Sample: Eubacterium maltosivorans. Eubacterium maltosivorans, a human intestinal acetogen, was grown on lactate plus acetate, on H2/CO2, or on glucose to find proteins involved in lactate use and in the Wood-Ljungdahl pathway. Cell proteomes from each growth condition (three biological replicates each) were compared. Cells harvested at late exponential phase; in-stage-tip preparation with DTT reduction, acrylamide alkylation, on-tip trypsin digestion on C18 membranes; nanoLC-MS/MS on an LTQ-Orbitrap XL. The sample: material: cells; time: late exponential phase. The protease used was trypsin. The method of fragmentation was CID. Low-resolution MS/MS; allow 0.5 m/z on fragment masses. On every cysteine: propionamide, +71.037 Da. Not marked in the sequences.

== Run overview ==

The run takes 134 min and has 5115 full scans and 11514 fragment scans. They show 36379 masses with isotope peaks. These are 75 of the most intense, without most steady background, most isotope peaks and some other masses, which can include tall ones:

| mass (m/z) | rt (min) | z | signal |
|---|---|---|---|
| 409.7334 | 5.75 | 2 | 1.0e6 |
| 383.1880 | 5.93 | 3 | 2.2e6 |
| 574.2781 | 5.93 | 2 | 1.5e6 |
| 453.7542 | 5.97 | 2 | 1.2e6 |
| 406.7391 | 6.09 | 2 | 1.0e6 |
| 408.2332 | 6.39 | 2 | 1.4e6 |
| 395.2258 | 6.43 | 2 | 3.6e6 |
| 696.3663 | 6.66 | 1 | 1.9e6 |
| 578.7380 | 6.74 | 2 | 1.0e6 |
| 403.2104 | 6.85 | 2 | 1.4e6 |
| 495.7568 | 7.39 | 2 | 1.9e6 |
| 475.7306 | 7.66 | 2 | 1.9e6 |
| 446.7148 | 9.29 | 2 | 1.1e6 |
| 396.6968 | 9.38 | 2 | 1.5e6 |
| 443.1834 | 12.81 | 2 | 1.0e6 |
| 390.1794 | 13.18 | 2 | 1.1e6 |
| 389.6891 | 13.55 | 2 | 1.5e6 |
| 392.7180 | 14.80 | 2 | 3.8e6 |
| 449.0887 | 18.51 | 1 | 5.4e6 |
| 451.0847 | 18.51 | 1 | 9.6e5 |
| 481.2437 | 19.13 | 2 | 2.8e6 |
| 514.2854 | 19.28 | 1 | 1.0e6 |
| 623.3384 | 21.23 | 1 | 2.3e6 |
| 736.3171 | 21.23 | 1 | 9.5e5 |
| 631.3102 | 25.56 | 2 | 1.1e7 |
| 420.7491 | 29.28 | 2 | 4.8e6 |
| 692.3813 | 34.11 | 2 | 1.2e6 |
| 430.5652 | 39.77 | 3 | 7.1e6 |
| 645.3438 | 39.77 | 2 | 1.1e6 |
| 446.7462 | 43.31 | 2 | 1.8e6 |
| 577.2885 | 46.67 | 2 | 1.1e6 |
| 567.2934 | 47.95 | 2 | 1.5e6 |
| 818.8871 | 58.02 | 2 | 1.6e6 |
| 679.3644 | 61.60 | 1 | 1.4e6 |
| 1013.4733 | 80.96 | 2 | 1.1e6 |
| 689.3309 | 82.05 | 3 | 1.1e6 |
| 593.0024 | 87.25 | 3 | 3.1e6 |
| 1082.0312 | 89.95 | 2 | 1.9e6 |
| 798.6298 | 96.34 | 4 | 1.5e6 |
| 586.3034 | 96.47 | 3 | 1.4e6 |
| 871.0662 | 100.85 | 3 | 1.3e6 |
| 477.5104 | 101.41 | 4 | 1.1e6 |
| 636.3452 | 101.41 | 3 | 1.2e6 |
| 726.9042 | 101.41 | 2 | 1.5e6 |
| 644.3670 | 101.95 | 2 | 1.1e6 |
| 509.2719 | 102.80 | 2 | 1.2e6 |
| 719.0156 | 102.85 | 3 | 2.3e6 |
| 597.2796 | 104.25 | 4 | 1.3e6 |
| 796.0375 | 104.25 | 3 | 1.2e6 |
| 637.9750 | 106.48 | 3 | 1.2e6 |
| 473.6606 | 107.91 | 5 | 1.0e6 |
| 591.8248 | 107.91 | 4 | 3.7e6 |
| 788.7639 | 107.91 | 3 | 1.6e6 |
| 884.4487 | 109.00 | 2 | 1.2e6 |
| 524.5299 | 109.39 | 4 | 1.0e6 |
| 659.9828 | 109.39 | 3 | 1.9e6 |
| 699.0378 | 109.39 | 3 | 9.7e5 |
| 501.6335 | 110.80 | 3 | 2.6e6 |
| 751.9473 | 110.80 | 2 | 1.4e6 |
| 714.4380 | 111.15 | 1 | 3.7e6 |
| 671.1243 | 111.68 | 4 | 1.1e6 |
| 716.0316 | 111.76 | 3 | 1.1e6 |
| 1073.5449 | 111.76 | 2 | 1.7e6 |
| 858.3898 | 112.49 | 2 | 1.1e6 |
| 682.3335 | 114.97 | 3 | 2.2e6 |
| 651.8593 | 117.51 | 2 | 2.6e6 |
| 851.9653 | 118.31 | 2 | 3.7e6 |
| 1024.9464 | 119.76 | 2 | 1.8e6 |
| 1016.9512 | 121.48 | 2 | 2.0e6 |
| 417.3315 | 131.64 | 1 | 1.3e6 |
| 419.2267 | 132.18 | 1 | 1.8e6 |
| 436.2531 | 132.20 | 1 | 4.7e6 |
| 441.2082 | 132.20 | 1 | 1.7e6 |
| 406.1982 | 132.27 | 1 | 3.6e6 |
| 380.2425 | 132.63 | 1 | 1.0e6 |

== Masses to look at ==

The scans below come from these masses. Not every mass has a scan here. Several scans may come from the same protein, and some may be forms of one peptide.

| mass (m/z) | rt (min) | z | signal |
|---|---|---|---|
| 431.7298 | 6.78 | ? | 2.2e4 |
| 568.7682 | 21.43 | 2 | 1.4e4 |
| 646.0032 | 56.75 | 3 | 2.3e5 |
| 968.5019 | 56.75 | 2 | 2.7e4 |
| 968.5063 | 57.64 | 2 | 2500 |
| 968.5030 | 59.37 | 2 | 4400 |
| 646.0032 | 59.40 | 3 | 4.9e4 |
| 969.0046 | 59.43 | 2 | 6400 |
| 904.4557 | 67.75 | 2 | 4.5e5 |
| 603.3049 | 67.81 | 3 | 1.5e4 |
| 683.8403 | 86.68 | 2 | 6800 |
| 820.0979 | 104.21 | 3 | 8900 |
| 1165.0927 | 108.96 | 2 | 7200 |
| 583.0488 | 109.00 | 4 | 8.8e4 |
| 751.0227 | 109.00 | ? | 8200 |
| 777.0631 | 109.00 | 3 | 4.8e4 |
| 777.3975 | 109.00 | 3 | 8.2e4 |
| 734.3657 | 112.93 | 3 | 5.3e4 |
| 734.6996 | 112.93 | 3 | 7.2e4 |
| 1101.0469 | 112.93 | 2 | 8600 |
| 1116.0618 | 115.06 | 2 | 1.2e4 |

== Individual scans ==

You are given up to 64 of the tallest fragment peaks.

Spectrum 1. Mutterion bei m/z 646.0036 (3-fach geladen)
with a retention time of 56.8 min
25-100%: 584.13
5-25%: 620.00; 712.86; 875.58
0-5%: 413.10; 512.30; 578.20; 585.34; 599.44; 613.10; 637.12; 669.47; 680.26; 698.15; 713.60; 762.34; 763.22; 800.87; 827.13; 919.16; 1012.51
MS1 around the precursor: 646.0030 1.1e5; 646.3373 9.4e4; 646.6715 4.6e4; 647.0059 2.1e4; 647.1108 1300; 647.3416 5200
Best match: VSPEVSVPEPDPAETVRK - 99%
Ions assigned:
mz,ion
512.30,b5+
584.13,y16+++
613.10,y17+++
620.00,y11++
669.47,y12++
680.26,b7-H2O+
698.15,b7+
712.86,y13++
762.34,y14++
875.58,y16++
1012.51,y9+

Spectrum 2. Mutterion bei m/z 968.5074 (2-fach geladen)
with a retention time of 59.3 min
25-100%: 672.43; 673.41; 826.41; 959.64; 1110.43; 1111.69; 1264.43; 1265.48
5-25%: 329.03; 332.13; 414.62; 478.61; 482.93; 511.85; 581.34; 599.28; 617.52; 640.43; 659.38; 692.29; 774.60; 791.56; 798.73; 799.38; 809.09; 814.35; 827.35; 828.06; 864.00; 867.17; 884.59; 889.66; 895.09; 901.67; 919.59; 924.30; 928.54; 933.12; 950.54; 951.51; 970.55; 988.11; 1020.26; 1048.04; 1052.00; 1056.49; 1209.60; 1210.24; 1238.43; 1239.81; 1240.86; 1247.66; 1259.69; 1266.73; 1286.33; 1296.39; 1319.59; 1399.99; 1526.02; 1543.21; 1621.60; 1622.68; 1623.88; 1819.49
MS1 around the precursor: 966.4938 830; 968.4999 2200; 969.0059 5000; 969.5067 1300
Best match: KVSPEVSVPEPDPAETVR - 90%
Ions assigned:
mz,ion
640.43,b6+
672.43,y6+
673.41,y6+ M+1
826.41,b8+
827.35,b8+ M+1
884.59,y8+
959.64,p-H2O++
1110.43,y10+
1209.60,y11+
1247.66,b12-NH3+
1264.43,b12+
1265.48,b12+ M+1
1296.39,y12+
1621.60,y15+
1622.68,y15+ M+1

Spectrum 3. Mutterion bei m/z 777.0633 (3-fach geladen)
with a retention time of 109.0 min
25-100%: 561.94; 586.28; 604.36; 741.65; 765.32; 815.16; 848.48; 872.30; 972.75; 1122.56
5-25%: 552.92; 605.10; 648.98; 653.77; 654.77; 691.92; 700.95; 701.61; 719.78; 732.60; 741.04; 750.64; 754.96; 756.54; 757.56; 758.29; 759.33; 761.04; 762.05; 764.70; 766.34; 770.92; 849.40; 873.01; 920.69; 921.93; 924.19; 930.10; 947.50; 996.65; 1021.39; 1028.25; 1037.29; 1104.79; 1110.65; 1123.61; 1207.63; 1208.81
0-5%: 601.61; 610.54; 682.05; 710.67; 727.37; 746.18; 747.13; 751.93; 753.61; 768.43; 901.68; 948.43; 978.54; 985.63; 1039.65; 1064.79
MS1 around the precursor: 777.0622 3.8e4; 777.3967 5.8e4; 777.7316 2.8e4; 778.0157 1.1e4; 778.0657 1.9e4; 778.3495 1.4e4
Best match: KAHELDLLTTPYVFDPDQAR - 99%
Ions assigned:
mz,ion
552.92,b10-H2O++
561.94,b10++
586.28,y5+
604.36,y10++
610.54,b11++
654.77,y11++
691.92,b12++
741.65,b13++
815.16,b14++
848.48,y7+
849.40,y7+ M+1
872.30,b15++
947.50,y8+
948.43,y8+ M+1
978.54,b17++
1021.39,b9+
1110.65,y9+
1122.56,b10+
1123.61,b10+ M+1
1207.63,y10+
1208.81,y10+ M+1

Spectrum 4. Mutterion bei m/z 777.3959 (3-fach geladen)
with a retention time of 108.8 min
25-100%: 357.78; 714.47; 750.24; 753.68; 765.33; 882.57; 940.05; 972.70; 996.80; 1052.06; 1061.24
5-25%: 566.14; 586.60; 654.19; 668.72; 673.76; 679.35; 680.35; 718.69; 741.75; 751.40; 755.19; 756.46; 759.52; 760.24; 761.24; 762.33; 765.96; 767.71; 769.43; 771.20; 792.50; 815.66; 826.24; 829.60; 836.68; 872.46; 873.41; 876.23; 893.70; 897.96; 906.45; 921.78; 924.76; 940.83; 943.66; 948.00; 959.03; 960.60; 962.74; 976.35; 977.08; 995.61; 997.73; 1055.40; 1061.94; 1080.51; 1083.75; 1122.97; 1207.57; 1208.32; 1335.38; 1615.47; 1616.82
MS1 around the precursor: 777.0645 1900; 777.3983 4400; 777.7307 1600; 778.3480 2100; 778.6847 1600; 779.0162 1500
Best match: AHELDLLTTPYVFDPDQARK isolated at M+1 - 99%
Ions assigned:
mz,ion
357.78,y6++
566.14,b5+
668.72,y11++ or b12-H2O++
679.35,b6+
714.47,y6+
753.68,y19+++
769.43,y13++
771.20,p-H2O+++
792.50,b7+
826.24,y14++
829.60,y7+
882.57,y15++
940.05,y16++
976.35,y8+
996.80,y17++
1052.06,y18-H2O++
1061.24,y18++

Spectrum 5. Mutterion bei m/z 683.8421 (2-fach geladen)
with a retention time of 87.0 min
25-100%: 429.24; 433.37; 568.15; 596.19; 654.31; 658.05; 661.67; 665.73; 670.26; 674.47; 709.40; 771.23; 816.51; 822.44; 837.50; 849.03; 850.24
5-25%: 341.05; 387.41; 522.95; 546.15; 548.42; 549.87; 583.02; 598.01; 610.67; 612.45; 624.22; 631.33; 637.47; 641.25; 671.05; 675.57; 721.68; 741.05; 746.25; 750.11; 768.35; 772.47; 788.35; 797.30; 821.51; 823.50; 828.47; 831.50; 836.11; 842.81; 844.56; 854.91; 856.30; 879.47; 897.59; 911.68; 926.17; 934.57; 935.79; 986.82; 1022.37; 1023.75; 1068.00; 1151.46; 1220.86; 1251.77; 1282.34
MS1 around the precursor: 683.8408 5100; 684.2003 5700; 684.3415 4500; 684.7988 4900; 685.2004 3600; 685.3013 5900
Best match: GGADMLIIYNSGR - 90%
Ions assigned:
mz,ion
433.37,y4+
596.19,y5+
658.05,b7+
674.47,p-H2O++
709.40,y6+
771.23,b8+
822.44,y7+
823.50,y7+ M+1
934.57,b9+

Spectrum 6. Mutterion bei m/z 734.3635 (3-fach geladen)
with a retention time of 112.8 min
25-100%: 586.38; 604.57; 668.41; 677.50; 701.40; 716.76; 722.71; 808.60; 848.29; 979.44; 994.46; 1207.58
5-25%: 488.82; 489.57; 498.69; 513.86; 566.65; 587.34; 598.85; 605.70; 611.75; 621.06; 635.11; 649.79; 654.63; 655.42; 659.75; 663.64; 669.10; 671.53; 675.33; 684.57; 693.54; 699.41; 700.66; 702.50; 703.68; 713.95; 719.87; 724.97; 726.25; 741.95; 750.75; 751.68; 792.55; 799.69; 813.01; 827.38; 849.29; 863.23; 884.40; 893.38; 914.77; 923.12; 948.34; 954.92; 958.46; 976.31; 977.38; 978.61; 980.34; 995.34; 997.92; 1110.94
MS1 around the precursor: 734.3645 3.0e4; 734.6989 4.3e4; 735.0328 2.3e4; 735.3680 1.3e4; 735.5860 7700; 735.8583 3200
Compared with scan 3, this peptide measures about 128.10 Da lighter. The peaks in common include scan 3's y5+, y7+, y10+ and y10++. Moved by the same mass, divided by the ion's charge: that scan's b9+ to 893.38 (b8+ here), b10+ to 994.46 (b9+ here), b13++ to 677.50 (b12++ here), b14++ to 750.75 (b13++ here), b15++ to 808.60 (b14++ here).
Best match: AHELDLLTTPYVFDPDQAR - 99%
Ions assigned:
mz,ion
488.82,b9-H2O++
586.38,y5+
587.34,y5+ M+1
604.57,y10++
668.41,b12-H2O++
677.50,b12++
701.40,y6+
702.50,y6+ M+1
741.95,b13-H2O++
750.75,b13++
792.55,b7+
808.60,b14++
848.29,y7+
849.29,y7+ M+1
893.38,b8+
914.77,b16++
978.61,b17++
994.46,b9+
995.34,b9+ M+1
1207.58,y10+

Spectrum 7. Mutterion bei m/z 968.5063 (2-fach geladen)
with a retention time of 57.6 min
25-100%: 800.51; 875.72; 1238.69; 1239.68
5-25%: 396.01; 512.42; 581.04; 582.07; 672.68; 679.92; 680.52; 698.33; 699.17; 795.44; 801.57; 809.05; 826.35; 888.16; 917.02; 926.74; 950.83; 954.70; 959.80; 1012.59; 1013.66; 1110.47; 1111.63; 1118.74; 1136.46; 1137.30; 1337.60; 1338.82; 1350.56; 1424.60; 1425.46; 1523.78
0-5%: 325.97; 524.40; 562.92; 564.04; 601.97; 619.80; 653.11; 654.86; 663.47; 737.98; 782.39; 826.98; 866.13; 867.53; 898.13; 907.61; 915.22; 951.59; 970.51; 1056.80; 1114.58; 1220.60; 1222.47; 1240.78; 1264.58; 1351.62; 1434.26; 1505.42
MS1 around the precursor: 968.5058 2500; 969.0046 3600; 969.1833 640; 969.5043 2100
The same neutral mass as scan 1, at another charge. The peaks in common include scan 1's b5+, b7+, y9+, y11++ and y16++.
Best match: VSPEVSVPEPDPAETVRK - 99%
Ions assigned:
mz,ion
512.42,b5+
581.04,b6-H2O+
582.07,b6-H2O+ M+1
619.80,y11++
680.52,b7-H2O+
698.33,b7+
699.17,b7+ M+1
782.39,y7-H2O+
795.44,b8+
800.51,y7+
801.57,y7+ M+1
826.98,y15++
875.72,y16++
959.80,p-H2O++
1012.59,y9+
1136.46,b11+
1137.30,b11+ M+1
1220.60,y11-H2O+
1238.69,y11+
1239.68,y11+ M+1
1337.60,y12+
1424.60,y13+
1425.46,y13+ M+1
1523.78,y14+

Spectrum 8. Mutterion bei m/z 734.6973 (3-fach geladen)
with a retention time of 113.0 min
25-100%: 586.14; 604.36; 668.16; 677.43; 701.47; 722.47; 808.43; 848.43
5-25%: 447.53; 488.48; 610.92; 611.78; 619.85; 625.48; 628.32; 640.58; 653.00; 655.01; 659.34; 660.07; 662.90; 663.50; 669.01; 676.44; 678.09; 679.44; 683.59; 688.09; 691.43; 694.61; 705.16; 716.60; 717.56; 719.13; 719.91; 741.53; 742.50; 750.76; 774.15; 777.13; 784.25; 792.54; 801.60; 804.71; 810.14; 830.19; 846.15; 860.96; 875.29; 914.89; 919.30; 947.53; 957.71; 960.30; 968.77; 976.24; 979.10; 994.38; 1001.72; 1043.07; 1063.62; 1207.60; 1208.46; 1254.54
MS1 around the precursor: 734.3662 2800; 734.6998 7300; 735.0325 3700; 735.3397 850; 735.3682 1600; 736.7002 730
Best match: AHELDLLTTPYVFDPDQAR isolated at M+1 - 99%
Ions assigned:
mz,ion
447.53,b8++
586.14,y5+
604.36,y10++
655.01,y11++
677.43,b12++
679.44,b6+
701.47,y6+
792.54,b7+
808.43,b14++
848.43,y7+
914.89,b16++
947.53,y8+
994.38,b9+
1207.60,y10+
1208.46,y10+ M+1
1254.54,b11+

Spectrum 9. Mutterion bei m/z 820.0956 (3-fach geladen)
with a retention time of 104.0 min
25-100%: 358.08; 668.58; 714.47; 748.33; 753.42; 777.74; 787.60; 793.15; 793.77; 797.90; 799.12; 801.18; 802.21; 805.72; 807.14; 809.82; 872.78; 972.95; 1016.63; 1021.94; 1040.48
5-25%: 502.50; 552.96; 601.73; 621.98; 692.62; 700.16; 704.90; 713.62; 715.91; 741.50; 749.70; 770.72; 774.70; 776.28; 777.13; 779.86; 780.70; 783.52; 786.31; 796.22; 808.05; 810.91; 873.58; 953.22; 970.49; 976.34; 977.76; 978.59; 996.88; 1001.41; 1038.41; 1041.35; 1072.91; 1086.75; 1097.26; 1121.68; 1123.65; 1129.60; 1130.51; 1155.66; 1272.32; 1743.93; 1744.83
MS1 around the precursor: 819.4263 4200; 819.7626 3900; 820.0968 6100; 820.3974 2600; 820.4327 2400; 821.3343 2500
Best match: KAHELDLLTTPYVFDPDQARK isolated at M+1 - 75%
Ions assigned:
mz,ion
358.08,y6++
502.50,y4+ or b9-H2O++
552.96,b10-H2O++
668.58,y11++
714.47,y6+
741.50,b13++
753.42,y19+++
872.78,b15++
976.34,y8+
996.88,y17++
1129.60,y19++
1743.93,b15+
1744.83,b15+ M+1

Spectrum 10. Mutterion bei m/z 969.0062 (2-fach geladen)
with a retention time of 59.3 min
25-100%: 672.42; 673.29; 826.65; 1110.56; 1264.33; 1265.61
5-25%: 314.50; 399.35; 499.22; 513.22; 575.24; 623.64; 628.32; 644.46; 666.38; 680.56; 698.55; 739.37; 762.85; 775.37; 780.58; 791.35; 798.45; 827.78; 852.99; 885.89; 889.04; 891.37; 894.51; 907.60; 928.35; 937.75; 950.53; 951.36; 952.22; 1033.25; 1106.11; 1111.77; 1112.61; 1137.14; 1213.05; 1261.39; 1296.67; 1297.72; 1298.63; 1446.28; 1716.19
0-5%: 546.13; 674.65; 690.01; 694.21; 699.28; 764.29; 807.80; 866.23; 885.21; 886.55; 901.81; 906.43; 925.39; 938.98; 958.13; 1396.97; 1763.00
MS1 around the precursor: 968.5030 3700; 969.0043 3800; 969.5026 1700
Best match: KVSPEVSVPEPDPAETVR isolated at M+1 - 60%
Ions assigned:
mz,ion
513.22,a5+
575.24,y5+
672.42,y6+
673.29,y6+ M+1
698.55,y13++
762.85,y14++
798.45,a8+
826.65,b8+
827.78,b8+ M+1
906.43,b9-NH3+
1110.56,y10+
1296.67,y12+
1297.72,y12+ M+1

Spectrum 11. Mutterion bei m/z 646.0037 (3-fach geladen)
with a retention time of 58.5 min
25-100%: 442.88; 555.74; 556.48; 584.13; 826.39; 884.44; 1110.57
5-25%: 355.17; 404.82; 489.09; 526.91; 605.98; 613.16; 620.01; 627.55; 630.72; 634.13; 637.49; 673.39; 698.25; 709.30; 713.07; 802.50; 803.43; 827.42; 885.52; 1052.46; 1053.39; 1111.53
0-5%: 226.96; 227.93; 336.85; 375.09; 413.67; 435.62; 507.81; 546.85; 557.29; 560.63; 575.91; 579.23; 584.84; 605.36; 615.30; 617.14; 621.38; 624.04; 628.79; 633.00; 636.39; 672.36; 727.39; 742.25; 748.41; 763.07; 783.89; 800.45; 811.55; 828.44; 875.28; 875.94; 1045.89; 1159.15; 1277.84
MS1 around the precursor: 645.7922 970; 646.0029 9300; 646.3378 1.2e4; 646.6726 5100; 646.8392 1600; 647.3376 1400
Same neutral mass as scan 2, at another charge. The peaks in common include that scan's b8+, y6+, y8+ and y10+.
Best match: KVSPEVSVPEPDPAETVR - 99%
Ions assigned:
mz,ion
336.85,y6++
355.17,b7-H2O++
375.09,y3+
404.82,b8-H2O++
413.67,b8++
442.88,y8++
526.91,b10++
555.74,y10++
605.36,y11++
633.00,b12++
672.36,y6+
698.25,y13++
709.30,b7-H2O+
727.39,b7+
763.07,y14++
802.50,y15-H2O++
811.55,y15++
826.39,b8+
827.42,b8+ M+1
884.44,y8+
885.52,y8+ M+1
1052.46,b10+
1110.57,y10+
1111.53,y10+ M+1

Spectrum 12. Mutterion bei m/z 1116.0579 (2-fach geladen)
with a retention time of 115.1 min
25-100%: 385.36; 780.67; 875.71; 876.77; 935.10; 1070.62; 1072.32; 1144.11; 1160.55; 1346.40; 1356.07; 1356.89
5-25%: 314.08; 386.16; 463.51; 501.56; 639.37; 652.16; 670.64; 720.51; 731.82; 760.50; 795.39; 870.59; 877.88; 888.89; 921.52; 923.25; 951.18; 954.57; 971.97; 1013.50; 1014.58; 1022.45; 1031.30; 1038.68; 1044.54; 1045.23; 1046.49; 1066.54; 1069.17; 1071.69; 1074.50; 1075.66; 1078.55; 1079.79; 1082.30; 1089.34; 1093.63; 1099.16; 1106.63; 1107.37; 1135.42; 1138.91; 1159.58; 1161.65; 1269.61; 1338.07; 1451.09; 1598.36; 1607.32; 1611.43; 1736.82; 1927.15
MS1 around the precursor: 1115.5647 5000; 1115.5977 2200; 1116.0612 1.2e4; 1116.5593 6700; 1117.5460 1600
Best match: YVIDRIDGIDGFFGASSIER isolated at M+1 - 85%
Ions assigned:
mz,ion
463.51,a4+
760.50,b6+
870.59,y16++
875.71,b7+
876.77,b7+ M+1
1013.50,y9+
1070.62,y10+
1071.69,y10+ M+1
1106.63,p-H2O++
1160.55,b10+
1161.65,b10+ M+1
1356.07,y13+
1356.89,y13+ M+1
1927.15,b18+

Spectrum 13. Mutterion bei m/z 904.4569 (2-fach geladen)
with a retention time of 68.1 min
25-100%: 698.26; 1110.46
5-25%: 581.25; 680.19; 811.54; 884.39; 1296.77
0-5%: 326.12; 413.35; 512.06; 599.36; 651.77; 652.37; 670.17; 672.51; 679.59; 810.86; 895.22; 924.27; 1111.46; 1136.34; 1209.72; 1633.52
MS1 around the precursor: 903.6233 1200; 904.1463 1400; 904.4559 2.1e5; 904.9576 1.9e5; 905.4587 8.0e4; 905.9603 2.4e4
Against scan 1, this peptide measures about 128.09 Da lighter. Recurring here: scan 1's b5+ and b7+. Moved by the same mass, divided by the ion's charge: scan 1's y9+ to 884.39 (y8+ here), y16++ to 811.54 (y15++ here).
Best match: VSPEVSVPEPDPAETVR - 99%
Ions assigned:
mz,ion
512.06,b5+
581.25,b6-H2O+
599.36,b6+
672.51,y6+
680.19,b7-H2O+
698.26,b7+
811.54,y15++
884.39,y8+
1110.46,y10+
1111.46,y10+ M+1
1136.34,b11+
1209.72,y11+
1296.77,y12+

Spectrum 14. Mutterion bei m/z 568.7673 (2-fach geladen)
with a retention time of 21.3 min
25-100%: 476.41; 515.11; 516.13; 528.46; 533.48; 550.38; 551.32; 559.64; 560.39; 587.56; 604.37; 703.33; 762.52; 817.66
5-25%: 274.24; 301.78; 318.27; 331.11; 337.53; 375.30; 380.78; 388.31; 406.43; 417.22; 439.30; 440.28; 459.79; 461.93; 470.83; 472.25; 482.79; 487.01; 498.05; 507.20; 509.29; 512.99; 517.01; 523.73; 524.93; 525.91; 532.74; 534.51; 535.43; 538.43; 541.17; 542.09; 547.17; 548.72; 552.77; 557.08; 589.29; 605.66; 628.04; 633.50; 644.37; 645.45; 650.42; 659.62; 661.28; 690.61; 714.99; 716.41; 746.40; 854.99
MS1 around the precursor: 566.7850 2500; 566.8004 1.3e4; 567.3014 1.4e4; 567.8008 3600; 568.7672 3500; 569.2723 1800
Best match: DGFNVQTGGNK - 99%
Ions assigned:
mz,ion
318.27,y3+
375.30,y4+
406.43,a4+
417.22,b4-NH3+
476.41,y5+
533.48,b5+
534.51,b5+ M+1
559.64,p-H2O++
604.37,y6+
644.37,b6-NH3+
645.45,b6-NH3+ M+1
661.28,b6+
703.33,y7+
762.52,b7+
817.66,y8+

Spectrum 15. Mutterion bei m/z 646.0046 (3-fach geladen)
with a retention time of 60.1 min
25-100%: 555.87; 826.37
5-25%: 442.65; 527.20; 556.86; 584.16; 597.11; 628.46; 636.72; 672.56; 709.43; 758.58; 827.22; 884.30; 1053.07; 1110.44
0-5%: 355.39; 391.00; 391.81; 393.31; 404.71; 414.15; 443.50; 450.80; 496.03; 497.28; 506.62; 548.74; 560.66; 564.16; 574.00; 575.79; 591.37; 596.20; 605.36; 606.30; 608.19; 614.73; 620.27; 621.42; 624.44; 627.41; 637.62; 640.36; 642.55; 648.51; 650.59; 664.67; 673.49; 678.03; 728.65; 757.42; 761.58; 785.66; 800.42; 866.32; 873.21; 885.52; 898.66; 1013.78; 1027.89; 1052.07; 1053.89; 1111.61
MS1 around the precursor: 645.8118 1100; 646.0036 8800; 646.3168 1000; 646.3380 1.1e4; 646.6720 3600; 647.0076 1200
Same precursor as scan 11, but 2 min later. Shared peaks include scan 11's b8+, b10++, y8+, y8++, y10+, y10++ and y11++.
Best match: KVSPEVSVPEPDPAETVR - 90%
Ions assigned:
mz,ion
442.65,y8++
527.20,b10++
555.87,y10++
605.36,y11++
826.37,b8+
827.22,b8+ M+1
884.30,y8+
1110.44,y10+
1111.61,y10+ M+1

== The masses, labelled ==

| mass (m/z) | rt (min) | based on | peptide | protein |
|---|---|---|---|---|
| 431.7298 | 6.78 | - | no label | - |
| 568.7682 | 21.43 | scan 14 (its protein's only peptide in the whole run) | DGFNVQTGGNK | ileS (rests on one peptide) |
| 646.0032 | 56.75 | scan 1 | VSPEVSVPEPDPAETVRK | brnQ |
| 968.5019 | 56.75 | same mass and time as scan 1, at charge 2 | VSPEVSVPEPDPAETVRK | brnQ |
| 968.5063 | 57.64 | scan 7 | VSPEVSVPEPDPAETVRK | brnQ |
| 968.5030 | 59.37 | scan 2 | KVSPEVSVPEPDPAETVR | brnQ |
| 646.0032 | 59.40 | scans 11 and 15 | KVSPEVSVPEPDPAETVR | brnQ |
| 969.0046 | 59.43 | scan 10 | KVSPEVSVPEPDPAETVR isolated at M+1 (uncertain) | brnQ, if the peptide is right |
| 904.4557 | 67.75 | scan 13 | VSPEVSVPEPDPAETVR | brnQ |
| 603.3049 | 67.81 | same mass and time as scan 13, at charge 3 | VSPEVSVPEPDPAETVR | brnQ |
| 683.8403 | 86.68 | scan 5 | GGADMLIIYNSGR | Phosphoenolpyruvate hydrolase family protein (A0A4P9C8R2) |
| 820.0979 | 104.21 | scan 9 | KAHELDLLTTPYVFDPDQARK isolated at M+1 (uncertain) | Phosphoenolpyruvate hydrolase family protein (A0A4P9C8R2), if the peptide is right |
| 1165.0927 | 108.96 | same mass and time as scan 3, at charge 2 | KAHELDLLTTPYVFDPDQAR | Phosphoenolpyruvate hydrolase family protein (A0A4P9C8R2) |
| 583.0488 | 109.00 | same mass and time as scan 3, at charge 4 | KAHELDLLTTPYVFDPDQAR | Phosphoenolpyruvate hydrolase family protein (A0A4P9C8R2) |
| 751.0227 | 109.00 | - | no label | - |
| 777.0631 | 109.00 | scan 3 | KAHELDLLTTPYVFDPDQAR | Phosphoenolpyruvate hydrolase family protein (A0A4P9C8R2) |
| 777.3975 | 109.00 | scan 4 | AHELDLLTTPYVFDPDQARK isolated at M+1 | Phosphoenolpyruvate hydrolase family protein (A0A4P9C8R2) |
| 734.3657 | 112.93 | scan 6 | AHELDLLTTPYVFDPDQAR | Phosphoenolpyruvate hydrolase family protein (A0A4P9C8R2) |
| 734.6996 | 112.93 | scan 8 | AHELDLLTTPYVFDPDQAR isolated at M+1 | Phosphoenolpyruvate hydrolase family protein (A0A4P9C8R2) |
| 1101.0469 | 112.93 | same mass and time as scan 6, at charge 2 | AHELDLLTTPYVFDPDQAR | Phosphoenolpyruvate hydrolase family protein (A0A4P9C8R2) |
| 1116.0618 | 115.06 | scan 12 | YVIDRIDGIDGFFGASSIER isolated at M+1 | Phosphoenolpyruvate hydrolase family protein (A0A4P9C8R2) |

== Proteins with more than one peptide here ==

- Scans 1, 2, 7, 11, 13 and 15: 3 peptides of Branched-chain amino acid transport system carrier protein (brnQ, A0A4P9CEM7). These scans cover residues 423-441 of its 444 residues. Scan 10 may belong here too.
- Scans 3, 4, 5, 6, 8 and 12: 5 peptides of Phosphoenolpyruvate hydrolase family protein (CPZ25_011260, A0A4P9C8R2). These scans cover residues 40-52, 151-171 and 238-257 of its 276 residues. Scan 9 may belong here too.